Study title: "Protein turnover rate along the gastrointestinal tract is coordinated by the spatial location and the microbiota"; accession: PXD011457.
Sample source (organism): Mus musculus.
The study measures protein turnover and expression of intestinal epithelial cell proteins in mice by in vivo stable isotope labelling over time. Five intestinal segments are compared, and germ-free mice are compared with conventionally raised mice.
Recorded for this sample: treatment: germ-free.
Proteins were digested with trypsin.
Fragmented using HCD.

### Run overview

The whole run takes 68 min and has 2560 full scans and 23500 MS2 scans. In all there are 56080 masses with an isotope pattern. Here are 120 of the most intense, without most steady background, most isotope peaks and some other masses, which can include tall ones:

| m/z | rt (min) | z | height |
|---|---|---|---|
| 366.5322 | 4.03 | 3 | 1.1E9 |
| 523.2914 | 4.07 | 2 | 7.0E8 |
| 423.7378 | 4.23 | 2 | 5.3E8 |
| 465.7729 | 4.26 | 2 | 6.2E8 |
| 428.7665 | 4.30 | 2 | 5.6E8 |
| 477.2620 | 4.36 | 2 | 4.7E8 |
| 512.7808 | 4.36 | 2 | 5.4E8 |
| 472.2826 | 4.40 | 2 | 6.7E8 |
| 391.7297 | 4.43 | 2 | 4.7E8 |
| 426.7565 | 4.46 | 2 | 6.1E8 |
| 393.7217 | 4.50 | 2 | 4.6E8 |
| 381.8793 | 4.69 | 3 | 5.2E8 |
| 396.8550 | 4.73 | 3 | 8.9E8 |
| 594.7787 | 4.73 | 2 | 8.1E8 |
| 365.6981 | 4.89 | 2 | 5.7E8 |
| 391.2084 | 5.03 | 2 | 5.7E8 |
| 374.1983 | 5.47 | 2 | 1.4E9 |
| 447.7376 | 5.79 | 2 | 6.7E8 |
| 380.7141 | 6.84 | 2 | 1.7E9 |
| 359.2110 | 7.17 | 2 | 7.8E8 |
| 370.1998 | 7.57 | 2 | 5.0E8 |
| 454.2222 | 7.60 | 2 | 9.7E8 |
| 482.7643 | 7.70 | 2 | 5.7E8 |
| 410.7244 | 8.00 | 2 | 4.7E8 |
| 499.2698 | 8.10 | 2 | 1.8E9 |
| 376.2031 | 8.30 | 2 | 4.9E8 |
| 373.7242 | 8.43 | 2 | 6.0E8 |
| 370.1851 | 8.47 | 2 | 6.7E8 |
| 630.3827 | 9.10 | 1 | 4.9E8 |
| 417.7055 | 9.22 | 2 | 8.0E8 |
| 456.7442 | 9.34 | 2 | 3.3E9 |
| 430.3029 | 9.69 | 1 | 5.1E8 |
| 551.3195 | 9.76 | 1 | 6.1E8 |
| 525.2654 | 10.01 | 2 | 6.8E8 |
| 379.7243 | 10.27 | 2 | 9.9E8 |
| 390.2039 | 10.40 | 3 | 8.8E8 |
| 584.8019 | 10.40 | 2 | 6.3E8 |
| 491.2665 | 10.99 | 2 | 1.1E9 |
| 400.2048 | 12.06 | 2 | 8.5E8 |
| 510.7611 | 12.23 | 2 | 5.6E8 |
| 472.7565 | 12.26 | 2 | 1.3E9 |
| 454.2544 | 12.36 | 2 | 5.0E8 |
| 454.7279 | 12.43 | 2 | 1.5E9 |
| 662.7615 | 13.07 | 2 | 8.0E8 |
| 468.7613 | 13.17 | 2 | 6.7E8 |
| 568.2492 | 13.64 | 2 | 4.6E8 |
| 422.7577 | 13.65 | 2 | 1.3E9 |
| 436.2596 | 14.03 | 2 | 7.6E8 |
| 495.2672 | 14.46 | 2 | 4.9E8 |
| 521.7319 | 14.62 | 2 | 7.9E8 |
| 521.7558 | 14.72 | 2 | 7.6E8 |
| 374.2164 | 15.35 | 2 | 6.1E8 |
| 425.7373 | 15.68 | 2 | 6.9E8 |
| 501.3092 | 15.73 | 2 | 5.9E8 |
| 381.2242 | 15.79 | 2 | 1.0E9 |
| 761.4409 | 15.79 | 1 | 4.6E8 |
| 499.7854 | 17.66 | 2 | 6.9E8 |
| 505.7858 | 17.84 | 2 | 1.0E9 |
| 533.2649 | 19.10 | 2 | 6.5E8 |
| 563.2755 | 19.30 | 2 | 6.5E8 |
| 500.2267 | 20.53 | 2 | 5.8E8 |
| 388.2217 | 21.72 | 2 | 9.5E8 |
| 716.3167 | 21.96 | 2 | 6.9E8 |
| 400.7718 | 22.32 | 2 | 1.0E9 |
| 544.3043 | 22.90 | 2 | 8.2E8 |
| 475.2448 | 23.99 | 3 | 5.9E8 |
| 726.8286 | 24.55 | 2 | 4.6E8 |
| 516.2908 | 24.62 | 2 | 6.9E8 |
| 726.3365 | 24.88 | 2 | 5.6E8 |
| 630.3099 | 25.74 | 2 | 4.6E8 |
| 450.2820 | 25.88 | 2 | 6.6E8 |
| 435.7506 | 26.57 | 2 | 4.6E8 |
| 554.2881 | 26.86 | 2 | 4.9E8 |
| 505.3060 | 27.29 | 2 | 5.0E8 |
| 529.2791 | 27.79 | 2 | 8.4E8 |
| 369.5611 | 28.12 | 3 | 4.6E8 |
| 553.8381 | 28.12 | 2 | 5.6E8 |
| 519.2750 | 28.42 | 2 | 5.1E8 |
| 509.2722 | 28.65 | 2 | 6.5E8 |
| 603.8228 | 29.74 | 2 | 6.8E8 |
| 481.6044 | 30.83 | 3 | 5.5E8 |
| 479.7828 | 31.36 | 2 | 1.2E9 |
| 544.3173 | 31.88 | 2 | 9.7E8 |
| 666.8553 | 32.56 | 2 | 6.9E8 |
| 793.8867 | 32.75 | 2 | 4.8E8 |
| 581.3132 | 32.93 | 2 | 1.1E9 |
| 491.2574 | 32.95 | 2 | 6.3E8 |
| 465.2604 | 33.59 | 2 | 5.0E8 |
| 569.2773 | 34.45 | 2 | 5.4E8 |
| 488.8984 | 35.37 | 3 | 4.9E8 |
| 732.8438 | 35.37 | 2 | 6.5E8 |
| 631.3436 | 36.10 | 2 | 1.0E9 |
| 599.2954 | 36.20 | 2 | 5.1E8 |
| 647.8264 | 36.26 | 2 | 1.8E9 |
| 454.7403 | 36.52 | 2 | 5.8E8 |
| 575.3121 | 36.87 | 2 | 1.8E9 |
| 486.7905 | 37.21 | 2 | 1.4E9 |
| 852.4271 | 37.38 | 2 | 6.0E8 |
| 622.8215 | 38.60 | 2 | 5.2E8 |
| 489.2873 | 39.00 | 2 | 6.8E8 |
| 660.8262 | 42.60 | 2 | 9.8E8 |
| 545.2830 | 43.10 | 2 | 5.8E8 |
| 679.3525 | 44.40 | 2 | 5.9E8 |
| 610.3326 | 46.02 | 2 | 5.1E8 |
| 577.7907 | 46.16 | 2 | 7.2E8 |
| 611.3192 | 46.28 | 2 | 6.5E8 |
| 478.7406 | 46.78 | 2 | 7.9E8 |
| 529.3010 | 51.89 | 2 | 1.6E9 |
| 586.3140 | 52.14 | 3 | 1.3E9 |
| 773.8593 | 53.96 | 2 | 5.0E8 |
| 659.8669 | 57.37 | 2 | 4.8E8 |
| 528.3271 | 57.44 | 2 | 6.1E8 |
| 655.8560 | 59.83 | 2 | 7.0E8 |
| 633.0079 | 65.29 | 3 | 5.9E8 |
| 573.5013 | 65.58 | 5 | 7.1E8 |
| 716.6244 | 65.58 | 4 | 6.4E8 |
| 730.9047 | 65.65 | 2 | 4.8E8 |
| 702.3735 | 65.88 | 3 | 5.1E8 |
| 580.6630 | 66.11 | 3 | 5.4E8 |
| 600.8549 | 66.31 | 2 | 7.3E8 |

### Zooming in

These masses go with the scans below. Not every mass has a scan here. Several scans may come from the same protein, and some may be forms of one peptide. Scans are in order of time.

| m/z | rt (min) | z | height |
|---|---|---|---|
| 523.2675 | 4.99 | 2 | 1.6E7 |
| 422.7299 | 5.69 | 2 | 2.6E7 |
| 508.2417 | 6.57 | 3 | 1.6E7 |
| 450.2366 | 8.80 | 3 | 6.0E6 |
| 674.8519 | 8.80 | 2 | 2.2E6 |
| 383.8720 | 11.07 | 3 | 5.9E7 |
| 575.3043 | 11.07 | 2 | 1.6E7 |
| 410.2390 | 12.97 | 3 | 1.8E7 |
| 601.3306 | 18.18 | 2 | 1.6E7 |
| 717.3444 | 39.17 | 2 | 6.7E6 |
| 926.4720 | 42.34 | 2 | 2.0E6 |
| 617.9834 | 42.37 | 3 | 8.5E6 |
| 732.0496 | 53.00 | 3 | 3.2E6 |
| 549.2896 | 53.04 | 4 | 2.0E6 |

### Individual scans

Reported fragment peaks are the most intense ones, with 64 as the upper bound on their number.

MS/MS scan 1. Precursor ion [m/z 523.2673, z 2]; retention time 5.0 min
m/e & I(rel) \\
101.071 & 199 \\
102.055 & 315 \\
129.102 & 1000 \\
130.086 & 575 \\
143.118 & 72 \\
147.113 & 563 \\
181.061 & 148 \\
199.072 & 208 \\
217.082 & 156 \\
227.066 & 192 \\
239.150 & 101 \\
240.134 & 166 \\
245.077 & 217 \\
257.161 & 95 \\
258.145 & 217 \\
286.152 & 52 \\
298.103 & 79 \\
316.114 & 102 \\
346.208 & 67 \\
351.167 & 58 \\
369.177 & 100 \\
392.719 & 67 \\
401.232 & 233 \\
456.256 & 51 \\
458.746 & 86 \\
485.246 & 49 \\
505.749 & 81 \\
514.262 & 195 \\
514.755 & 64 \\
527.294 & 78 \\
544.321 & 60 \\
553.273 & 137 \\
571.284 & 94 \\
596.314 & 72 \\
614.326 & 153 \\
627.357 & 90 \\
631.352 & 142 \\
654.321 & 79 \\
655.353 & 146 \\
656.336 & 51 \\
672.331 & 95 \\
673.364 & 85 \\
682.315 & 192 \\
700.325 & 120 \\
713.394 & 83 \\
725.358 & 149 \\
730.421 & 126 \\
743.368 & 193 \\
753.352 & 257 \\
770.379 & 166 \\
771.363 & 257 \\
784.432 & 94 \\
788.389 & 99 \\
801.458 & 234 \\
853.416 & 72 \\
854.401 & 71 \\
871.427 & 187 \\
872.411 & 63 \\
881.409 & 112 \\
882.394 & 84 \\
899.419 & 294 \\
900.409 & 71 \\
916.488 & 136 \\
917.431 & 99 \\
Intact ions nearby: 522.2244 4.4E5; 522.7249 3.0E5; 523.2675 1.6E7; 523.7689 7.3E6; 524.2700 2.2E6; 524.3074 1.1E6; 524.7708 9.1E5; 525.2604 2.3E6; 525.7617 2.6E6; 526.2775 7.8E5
Fragment annotation: 147.11 -> y1, 346.21 -> y3, 631.35 -> y5, 730.42 -> y6, 801.46 -> y7, 401.23 -> y7++, 916.49 -> y8, 458.75 -> y8++, 245.08 -> b2, 316.11 -> b3, 571.28 -> b5, 700.33 -> b6, 771.36 -> b7, 899.42 -> b8, 129.10 -> y1-H2O, 130.09 -> y1-NH3, 257.16 -> y2-H2O, 258.15 -> y2-NH3, 614.33 -> y5-NH3, 713.39 -> y6-NH3, 784.43 -> y7-NH3, 392.72 -> y7-NH3++, 227.07 -> b2-H2O, 298.10 -> b3-H2O, 553.27 -> b5-H2O, 682.32 -> b6-H2O, 753.35 -> b7-H2O, 881.41 -> b8-H2O, 882.39 -> b8-NH3, 102.06 -> a1, 217.08 -> a2, 672.33 -> a6, 743.37 -> a7, 871.43 -> a8, 514.26 -> precursor-H2O++, 514.76 -> precursor-NH3++, 286.15 -> int(RE), 456.26 -> int(AVRE), 485.25 -> int(REAQ), 101.07 -> imm. Q
Candidates, best first:
1. EDAVREAQK (prob. 0.99)
Protein: Vigilin (Hdlbp, Q8VDJ3)

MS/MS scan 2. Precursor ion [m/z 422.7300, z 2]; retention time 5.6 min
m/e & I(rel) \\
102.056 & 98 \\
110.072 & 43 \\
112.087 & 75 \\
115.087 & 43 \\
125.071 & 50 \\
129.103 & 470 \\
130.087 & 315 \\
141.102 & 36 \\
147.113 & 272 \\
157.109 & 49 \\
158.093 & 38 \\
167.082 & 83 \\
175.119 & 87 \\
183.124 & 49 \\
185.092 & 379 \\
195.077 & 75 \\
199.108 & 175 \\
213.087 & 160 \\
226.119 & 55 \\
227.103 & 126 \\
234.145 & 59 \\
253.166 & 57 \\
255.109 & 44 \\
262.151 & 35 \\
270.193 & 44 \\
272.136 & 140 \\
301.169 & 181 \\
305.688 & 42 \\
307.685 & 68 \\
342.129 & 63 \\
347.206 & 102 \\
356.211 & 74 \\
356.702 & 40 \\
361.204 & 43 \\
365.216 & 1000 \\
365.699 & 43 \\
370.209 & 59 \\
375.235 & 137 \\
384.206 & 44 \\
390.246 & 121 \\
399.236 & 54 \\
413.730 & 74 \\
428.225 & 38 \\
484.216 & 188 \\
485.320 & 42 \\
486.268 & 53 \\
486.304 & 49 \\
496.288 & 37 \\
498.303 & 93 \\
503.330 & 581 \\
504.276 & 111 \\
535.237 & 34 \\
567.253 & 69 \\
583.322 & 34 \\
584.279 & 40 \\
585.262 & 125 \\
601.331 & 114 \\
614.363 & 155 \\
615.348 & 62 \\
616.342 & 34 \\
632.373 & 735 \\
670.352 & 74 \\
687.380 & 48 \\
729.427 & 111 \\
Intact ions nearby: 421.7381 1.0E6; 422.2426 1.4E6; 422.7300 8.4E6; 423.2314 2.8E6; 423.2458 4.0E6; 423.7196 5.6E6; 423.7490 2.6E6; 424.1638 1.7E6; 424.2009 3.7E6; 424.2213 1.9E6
Fragment annotation: 147.11 -> y1, 234.15 -> y2, 390.25 -> y3, 503.33 -> y4, 632.37 -> y5, 729.43 -> y6, 365.22 -> y6++, 213.09 -> b2, 342.13 -> b3, 129.10 -> y1-H2O, 130.09 -> y1-NH3, 485.32 -> y4-H2O, 486.30 -> y4-NH3, 614.36 -> y5-H2O, 615.35 -> y5-NH3, 307.69 -> y5-H2O++, 356.21 -> y6-H2O++, 356.70 -> y6-NH3++, 195.08 -> b2-H2O, 185.09 -> a2, 199.11 -> int(PE-CO), 227.10 -> int(PE), 270.19 -> int(LR), 399.24 -> int(ELR), 486.27 -> int(ELRS), 496.29 -> int(PELR), 583.32 -> int(PELRS), 102.06 -> imm. E, 112.09 -> imm. R-NH3
Candidates, best first:
1. DPELRSK (prob. 0.95)
Protein: Serine/threonine-protein kinase MRCK beta (Cdc42bpb, Q7TT50) (or a close relative)

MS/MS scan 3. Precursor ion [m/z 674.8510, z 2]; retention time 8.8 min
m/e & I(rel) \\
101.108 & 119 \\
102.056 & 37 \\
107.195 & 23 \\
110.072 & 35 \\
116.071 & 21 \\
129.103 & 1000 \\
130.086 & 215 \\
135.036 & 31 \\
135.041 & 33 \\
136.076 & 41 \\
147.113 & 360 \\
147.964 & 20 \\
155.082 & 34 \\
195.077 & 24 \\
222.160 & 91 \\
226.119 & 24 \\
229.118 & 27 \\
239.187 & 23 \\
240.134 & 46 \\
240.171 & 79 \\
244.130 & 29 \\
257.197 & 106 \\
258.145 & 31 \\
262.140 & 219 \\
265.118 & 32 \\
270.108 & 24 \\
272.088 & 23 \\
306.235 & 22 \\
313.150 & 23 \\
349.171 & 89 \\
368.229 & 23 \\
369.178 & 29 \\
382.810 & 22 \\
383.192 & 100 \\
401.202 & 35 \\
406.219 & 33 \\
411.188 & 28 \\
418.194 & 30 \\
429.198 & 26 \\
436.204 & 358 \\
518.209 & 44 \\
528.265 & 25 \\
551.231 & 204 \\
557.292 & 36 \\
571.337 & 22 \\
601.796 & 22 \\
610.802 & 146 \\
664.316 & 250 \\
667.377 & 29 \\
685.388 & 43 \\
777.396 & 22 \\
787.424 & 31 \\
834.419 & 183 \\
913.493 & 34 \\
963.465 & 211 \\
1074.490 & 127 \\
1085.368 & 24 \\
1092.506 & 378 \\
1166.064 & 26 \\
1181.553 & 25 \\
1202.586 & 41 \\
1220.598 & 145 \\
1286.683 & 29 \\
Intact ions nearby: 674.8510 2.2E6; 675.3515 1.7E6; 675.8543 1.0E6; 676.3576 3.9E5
Fragment annotation: 147.11 -> y1, 262.14 -> y2, 349.17 -> y3, 436.20 -> y4, 551.23 -> y5, 664.32 -> y6, 777.40 -> y7, 834.42 -> y8, 963.47 -> y9, 1092.51 -> y10, 1220.60 -> y11, 610.80 -> y11++, 257.20 -> b2, 685.39 -> b6, 913.49 -> b8, 1202.59 -> b11, 601.80 -> b11++, 129.10 -> y1-H2O, 130.09 -> y1-NH3, 244.13 -> y2-H2O, 418.19 -> y4-H2O, 1074.49 -> y10-H2O, 239.19 -> b2-H2O, 240.17 -> b2-NH3, 368.23 -> b3-H2O, 667.38 -> b6-H2O, 101.11 -> a1, 229.12 -> int(ID), 240.13 -> int(KE-H2O), 258.15 -> int(KE), 429.20 -> int(EEGI), 102.06 -> imm. E
Candidates, best first:
1. KKEEGIIDSSDK (prob. 0.99)
Protein: Eukaryotic translation initiation factor 5 (Eif5, P59325)

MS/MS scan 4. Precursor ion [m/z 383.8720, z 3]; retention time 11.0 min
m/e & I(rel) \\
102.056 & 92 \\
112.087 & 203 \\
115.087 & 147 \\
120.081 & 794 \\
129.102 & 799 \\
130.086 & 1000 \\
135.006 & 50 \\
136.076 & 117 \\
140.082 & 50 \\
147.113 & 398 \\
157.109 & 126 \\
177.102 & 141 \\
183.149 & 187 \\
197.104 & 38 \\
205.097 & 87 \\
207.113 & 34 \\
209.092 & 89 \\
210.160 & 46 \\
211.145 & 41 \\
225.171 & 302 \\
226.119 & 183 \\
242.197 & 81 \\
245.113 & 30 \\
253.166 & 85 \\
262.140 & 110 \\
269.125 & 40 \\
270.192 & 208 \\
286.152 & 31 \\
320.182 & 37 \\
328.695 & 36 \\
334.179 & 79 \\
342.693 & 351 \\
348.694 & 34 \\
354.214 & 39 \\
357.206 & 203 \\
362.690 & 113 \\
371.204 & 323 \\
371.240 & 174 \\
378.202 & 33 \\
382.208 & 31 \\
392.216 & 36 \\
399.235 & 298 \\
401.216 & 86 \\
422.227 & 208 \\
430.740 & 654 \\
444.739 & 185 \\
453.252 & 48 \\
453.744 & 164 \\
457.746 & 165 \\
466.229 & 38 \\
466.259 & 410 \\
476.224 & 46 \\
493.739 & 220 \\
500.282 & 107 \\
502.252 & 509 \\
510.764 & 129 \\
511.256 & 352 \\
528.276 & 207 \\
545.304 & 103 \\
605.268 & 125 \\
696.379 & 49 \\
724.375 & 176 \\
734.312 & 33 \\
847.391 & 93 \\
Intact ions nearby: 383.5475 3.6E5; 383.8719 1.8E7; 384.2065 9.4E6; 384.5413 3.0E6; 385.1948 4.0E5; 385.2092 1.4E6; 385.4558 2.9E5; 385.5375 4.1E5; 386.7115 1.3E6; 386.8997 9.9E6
Fragment annotation: 147.11 -> y1, 262.14 -> y2, 466.23 -> y4, 270.19 -> b2, 399.24 -> b3, 528.28 -> b4, 342.69 -> b5++, 371.20 -> b6++, 444.74 -> b7++, 502.25 -> b8++, 129.10 -> y1-H2O, 130.09 -> y1-NH3, 245.11 -> y2-NH3, 253.17 -> b2-NH3, 382.21 -> b3-NH3, 511.26 -> b4-NH3, 334.18 -> b5-NH3++, 724.38 -> b6-NH3, 362.69 -> b6-NH3++, 493.74 -> b8-NH3++, 242.20 -> a2, 371.24 -> a3, 500.28 -> a4, 177.10 -> int(GF-CO), 205.10 -> int(GF), 286.15 -> int(ER), 476.22 -> int(RGFD), 102.06 -> imm. E, 112.09 -> imm. R-NH3, 120.08 -> imm. F
Candidates, best first:
1. RLEERGFDK (prob. 0.99)
Protein: Barrier-to-autointegration factor (Banf1, O54962)

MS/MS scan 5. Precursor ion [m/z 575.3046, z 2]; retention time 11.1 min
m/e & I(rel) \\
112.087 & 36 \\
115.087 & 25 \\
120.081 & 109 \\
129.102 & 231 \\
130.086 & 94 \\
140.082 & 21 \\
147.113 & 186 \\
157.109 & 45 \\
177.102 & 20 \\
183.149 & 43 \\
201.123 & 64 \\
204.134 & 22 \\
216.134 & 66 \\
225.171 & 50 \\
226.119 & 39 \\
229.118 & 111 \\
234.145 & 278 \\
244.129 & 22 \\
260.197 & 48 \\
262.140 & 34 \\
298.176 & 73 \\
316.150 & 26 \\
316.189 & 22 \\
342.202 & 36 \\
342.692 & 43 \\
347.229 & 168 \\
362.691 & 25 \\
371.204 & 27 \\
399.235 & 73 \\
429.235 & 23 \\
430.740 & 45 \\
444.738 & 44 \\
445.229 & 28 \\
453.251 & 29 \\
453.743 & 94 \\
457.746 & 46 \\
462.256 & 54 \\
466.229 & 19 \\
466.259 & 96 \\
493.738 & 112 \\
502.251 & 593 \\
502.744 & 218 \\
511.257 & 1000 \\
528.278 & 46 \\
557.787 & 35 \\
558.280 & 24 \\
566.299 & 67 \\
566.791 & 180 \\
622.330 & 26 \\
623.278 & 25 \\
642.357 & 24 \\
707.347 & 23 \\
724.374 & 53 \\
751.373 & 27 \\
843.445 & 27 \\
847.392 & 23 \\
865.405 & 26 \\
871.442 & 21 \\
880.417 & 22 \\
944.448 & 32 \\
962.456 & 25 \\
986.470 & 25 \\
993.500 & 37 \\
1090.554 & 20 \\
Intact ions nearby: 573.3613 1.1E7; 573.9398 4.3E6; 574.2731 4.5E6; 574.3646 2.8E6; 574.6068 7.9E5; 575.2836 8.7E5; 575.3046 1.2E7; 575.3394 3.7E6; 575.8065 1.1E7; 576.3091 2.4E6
Same neutral mass as scan 4, at another charge and at about the same time. Recurring here: scan 4's b4, b5++, b6++, b7++, b8++, y1, y2 and y4.
Fragment annotation: 147.11 -> y1, 262.14 -> y2, 466.23 -> y4, 622.33 -> y5, 751.37 -> y6, 880.42 -> y7, 993.50 -> y8, 399.24 -> b3, 528.28 -> b4, 342.69 -> b5++, 371.20 -> b6++, 444.74 -> b7++, 502.25 -> b8++, 129.10 -> y1-H2O, 130.09 -> y1-NH3, 244.13 -> y2-H2O, 724.37 -> b6-NH3, 362.69 -> b6-NH3++, 871.44 -> b7-NH3, 986.47 -> b8-NH3, 493.74 -> b8-NH3++, 566.30 -> precursor-H2O++, 566.79 -> precursor-NH3++, 112.09 -> imm. R-NH3, 120.08 -> imm. F
Candidates, best first:
1. RLEERGFDK (prob. 0.99)
Protein: Barrier-to-autointegration factor (Banf1, O54962)

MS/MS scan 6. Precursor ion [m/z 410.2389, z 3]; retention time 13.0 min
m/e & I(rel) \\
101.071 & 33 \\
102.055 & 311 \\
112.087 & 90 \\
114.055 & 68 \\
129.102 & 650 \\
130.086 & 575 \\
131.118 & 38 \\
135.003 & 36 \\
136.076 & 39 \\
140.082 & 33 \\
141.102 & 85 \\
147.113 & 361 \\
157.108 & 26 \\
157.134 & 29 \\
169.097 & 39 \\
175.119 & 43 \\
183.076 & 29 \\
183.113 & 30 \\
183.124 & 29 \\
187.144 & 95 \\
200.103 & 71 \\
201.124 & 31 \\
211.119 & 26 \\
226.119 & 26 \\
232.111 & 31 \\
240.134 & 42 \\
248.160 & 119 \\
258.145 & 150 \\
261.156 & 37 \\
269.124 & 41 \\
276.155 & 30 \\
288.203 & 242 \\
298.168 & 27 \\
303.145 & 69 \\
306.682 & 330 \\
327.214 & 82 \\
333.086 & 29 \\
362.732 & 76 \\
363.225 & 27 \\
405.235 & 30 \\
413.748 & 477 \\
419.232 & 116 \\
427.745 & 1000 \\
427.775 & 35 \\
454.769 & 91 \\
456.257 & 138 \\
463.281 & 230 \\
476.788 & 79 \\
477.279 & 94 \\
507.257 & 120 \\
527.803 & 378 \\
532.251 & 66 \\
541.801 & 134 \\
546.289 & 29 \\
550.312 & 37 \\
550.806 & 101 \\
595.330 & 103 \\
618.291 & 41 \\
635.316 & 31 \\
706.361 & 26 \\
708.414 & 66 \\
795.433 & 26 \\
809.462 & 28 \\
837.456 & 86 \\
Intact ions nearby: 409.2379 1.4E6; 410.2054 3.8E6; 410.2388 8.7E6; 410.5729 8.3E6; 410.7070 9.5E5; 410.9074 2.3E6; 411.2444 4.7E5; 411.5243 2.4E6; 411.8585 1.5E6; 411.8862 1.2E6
Fragment annotation: 147.11 -> y1, 276.16 -> y2, 327.21 -> b3, 456.26 -> b4, 306.68 -> b5++, 363.23 -> b6++, 427.75 -> b7++, 477.28 -> b8++, 541.80 -> b9++, 129.10 -> y1-H2O, 130.09 -> y1-NH3, 258.15 -> y2-H2O, 211.12 -> b2-NH3, 595.33 -> b5-NH3, 298.17 -> b5-NH3++, 708.41 -> b6-NH3, 837.46 -> b7-NH3, 419.23 -> b7-NH3++, 102.06 -> imm. E, 112.09 -> imm. R-NH3
Candidates, best first:
1. RAVERLEVEK (prob. 0.99)
Protein: Vigilin (Hdlbp, Q8VDJ3)

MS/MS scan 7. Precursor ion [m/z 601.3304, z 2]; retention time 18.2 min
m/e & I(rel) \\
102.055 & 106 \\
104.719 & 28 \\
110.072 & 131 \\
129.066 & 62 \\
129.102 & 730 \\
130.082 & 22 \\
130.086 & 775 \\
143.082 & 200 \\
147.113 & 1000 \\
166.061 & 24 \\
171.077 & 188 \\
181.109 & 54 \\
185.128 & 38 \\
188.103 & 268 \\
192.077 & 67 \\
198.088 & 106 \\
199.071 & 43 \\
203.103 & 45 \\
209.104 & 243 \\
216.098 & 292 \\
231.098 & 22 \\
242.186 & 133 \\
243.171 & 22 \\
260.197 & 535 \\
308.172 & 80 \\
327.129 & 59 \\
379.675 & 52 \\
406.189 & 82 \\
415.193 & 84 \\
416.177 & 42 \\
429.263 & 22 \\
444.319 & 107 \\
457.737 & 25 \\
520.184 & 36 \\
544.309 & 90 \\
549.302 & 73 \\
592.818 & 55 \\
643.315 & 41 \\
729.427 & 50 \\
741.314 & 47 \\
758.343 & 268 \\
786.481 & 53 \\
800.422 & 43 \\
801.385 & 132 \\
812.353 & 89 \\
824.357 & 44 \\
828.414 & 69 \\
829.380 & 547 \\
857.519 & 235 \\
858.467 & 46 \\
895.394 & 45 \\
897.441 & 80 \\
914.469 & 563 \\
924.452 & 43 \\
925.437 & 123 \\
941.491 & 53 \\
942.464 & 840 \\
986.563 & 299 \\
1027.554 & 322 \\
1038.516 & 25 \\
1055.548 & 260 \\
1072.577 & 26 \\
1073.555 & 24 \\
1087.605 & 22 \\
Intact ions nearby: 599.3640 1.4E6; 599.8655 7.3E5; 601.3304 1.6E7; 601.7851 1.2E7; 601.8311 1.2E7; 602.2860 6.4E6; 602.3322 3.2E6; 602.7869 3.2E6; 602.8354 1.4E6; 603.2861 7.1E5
Fragment annotation: 147.11 -> y1, 260.20 -> y2, 444.32 -> y4, 786.48 -> y7, 857.52 -> y8, 429.26 -> y8++, 986.56 -> y9, 1087.61 -> y10, 544.31 -> y10++, 216.10 -> b2, 416.18 -> b4, 643.32 -> b6, 758.34 -> b7, 379.68 -> b7++, 829.38 -> b8, 415.19 -> b8++, 942.46 -> b9, 1055.55 -> b10, 129.10 -> y1-H2O, 130.09 -> y1-NH3, 242.19 -> y2-H2O, 243.17 -> y2-NH3, 198.09 -> b2-H2O, 199.07 -> b2-NH3, 327.13 -> b3-H2O, 741.31 -> b7-NH3, 812.35 -> b8-NH3, 406.19 -> b8-H2O++, 924.45 -> b9-H2O, 925.44 -> b9-NH3, 1038.52 -> b10-NH3, 188.10 -> a2, 801.39 -> a8, 914.47 -> a9, 1027.55 -> a10, 592.82 -> precursor-NH3++, 143.08 -> int(AA), 185.13 -> int(AI), 203.10 -> int(TE-CO), 231.10 -> int(TE), 102.06 -> imm. E
Candidates, best first:
1. NTEAARDAILK (prob. 0.99)
Protein: Vigilin (Hdlbp, Q8VDJ3)

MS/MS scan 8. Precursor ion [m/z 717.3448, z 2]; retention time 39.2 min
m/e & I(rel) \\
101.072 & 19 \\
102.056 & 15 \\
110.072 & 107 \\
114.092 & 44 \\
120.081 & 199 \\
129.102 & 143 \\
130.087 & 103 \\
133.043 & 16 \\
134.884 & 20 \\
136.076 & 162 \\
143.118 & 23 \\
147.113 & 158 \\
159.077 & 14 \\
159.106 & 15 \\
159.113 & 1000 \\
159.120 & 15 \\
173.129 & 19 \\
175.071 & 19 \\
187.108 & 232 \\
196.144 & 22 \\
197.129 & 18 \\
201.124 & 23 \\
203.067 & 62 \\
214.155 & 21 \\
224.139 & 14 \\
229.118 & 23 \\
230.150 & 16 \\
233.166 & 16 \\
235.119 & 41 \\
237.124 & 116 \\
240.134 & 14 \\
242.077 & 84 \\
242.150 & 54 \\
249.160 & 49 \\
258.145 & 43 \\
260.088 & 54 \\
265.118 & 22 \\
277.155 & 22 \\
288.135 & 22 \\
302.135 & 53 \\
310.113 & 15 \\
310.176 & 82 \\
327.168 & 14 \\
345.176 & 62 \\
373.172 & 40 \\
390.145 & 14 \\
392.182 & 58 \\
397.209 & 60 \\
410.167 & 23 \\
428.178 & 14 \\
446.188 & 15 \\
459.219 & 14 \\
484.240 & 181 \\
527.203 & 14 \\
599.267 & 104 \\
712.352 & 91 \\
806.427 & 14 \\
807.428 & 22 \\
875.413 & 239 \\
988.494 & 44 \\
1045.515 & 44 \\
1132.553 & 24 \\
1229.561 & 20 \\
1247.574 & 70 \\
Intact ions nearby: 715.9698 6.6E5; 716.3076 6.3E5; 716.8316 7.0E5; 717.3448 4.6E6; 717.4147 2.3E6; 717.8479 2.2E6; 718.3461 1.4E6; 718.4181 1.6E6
Fragment annotation: 147.11 -> y1, 310.18 -> y2, 397.21 -> y3, 484.24 -> y4, 599.27 -> y5, 712.35 -> y6, 875.41 -> y7, 988.49 -> y8, 1045.52 -> y9, 1132.55 -> y10, 1247.57 -> y11, 187.11 -> b2, 302.14 -> b3, 446.19 -> b5, 129.10 -> y1-H2O, 130.09 -> y1-NH3, 1229.56 -> y11-H2O, 428.18 -> b5-H2O, 159.11 -> a2, 175.07 -> int(SS), 201.12 -> int(LD-CO), 203.07 -> int(DS), 229.12 -> int(LD), 240.13 -> int(SGI-H2O), 242.08 -> int(DSG-H2O), 249.16 -> int(IY-CO), 258.15 -> int(SGI), 260.09 -> int(DSG), 277.16 -> int(IY), 373.17 -> int(DSGI), 392.18 -> int(YLD), 136.08 -> imm. Y
Candidates, best first:
1. SVDSGIYLDSSYK (prob. 0.99)
Protein: Caspase-3 (Casp3, P70677)

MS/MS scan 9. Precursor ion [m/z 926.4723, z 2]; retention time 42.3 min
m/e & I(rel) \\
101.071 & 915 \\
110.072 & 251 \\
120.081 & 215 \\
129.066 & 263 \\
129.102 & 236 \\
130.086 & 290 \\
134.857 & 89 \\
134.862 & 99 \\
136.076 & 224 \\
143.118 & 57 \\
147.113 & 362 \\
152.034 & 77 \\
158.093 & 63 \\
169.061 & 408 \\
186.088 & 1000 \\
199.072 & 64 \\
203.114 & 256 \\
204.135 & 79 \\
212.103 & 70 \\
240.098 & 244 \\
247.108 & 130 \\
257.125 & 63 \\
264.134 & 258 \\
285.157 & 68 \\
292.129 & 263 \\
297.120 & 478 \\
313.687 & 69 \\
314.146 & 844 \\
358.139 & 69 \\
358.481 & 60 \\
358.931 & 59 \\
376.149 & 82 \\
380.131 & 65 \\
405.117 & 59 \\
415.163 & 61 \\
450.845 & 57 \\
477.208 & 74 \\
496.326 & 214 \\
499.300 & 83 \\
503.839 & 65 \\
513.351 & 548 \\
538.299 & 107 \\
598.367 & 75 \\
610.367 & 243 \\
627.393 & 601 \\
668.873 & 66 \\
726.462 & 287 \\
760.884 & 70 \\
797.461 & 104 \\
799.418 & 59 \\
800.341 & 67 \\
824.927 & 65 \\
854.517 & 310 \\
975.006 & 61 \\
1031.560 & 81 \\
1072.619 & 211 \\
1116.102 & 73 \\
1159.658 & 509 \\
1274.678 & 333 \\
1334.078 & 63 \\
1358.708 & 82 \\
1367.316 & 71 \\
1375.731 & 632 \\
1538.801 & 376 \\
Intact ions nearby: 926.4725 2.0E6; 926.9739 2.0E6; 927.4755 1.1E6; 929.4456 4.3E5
Fragment annotation: 147.11 -> y1, 513.35 -> y4, 627.39 -> y5, 726.46 -> y6, 854.52 -> y7, 1072.62 -> y9, 1159.66 -> y10, 1274.68 -> y11, 1375.73 -> y12, 1538.80 -> y13, 186.09 -> b2, 314.15 -> b3, 477.21 -> b4, 129.10 -> y1-H2O, 130.09 -> y1-NH3, 496.33 -> y4-NH3, 610.37 -> y5-NH3, 1358.71 -> y12-NH3, 824.93 -> y14-H2O++, 169.06 -> b2-NH3, 297.12 -> b3-NH3, 158.09 -> a2, 212.10 -> int(NP), 257.13 -> int(QQ), 264.13 -> int(QY-CO), 292.13 -> int(QY), 101.07 -> imm. Q, 120.08 -> imm. F, 136.08 -> imm. Y
Candidates, best first:
1. GQQYTDSFAQVNPLRK (prob. 0.99)
Protein: Glutathione S-transferase theta-3 (Gstt3, Q99L20)

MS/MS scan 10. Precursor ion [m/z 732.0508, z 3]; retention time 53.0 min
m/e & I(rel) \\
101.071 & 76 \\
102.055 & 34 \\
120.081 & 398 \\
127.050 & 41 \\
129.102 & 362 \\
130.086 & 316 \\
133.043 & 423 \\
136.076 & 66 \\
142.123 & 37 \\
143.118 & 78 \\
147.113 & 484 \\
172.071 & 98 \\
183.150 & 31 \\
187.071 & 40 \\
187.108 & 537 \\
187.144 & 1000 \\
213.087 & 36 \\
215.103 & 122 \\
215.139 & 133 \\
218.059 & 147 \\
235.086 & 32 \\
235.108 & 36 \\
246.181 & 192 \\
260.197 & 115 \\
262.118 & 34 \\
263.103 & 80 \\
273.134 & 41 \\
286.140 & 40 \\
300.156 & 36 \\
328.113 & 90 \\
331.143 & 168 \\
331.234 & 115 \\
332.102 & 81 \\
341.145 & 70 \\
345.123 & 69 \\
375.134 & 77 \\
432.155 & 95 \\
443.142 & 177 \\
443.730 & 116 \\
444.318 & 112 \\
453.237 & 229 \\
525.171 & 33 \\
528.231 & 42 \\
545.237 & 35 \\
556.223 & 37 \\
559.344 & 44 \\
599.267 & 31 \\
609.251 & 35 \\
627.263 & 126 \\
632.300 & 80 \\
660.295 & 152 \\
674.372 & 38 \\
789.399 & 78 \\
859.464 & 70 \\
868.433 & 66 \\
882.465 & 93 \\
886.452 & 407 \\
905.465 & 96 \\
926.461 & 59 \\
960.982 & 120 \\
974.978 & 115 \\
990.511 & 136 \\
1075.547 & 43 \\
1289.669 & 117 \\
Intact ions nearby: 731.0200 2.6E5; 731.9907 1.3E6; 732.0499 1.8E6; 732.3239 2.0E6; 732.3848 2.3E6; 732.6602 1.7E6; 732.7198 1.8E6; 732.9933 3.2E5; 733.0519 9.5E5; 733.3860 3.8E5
Fragment annotation: 147.11 -> y1, 246.18 -> y2, 905.47 -> y8, 453.24 -> y8++, 882.47 -> y15++, 990.51 -> y17++, 215.14 -> b2, 1289.67 -> b11, 974.98 -> b17++, 129.10 -> y1-H2O, 130.09 -> y1-NH3, 187.14 -> a2, 102.06 -> imm. E, 120.08 -> imm. F
Candidates, best first:
1. TITDLFLRDVDTRGESEVK (prob. 0.90)
Protein: Apoptosis facilitator Bcl-2-like protein 14 (Bcl2l14, Q9CPT0)
Looks chimeric with: DVC[Carbamidomethyl]GLC[Carbamidomethyl]GNFNGNPDDDLALK [z=3] - 215.10 -> b2, 260.20 -> y2, 331.23 -> y3, 375.13 -> b3, 432.16 -> b4, 444.32 -> y4, 545.24 -> b5, 559.34 -> y5, 674.37 -> y6, 789.40 -> y7, 886.45 -> y8

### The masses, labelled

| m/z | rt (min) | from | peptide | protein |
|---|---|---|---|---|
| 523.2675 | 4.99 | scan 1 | EDAVREAQK | Hdlbp |
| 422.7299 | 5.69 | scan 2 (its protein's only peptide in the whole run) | DPELRSK | Cdc42bpb (or a close relative) (rests on one peptide) |
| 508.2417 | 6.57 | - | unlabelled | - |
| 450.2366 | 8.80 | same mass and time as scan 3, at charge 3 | KKEEGIIDSSDK | Eif5 |
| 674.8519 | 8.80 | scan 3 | KKEEGIIDSSDK | Eif5 |
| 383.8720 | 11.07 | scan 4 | RLEERGFDK | Banf1 |
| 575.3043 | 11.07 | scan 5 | RLEERGFDK | Banf1 |
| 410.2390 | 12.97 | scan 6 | RAVERLEVEK | Hdlbp |
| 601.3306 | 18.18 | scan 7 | NTEAARDAILK | Hdlbp |
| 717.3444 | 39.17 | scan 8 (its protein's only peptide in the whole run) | SVDSGIYLDSSYK | Casp3 (rests on one peptide) |
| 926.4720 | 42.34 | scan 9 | GQQYTDSFAQVNPLRK | Gstt3 |
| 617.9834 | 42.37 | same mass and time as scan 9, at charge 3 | GQQYTDSFAQVNPLRK | Gstt3 |
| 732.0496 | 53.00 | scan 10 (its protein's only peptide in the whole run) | TITDLFLRDVDTRGESEVK | Bcl2l14 (rests on one peptide) |
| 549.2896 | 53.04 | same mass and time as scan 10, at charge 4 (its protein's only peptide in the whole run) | TITDLFLRDVDTRGESEVK | Bcl2l14 (rests on one peptide) |

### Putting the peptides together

- Scans 1, 6 and 7: 3 peptides of Vigilin (Hdlbp, Q8VDJ3). These scans cover residues 222-231, 780-788 and 1109-1119 of its 1268 residues.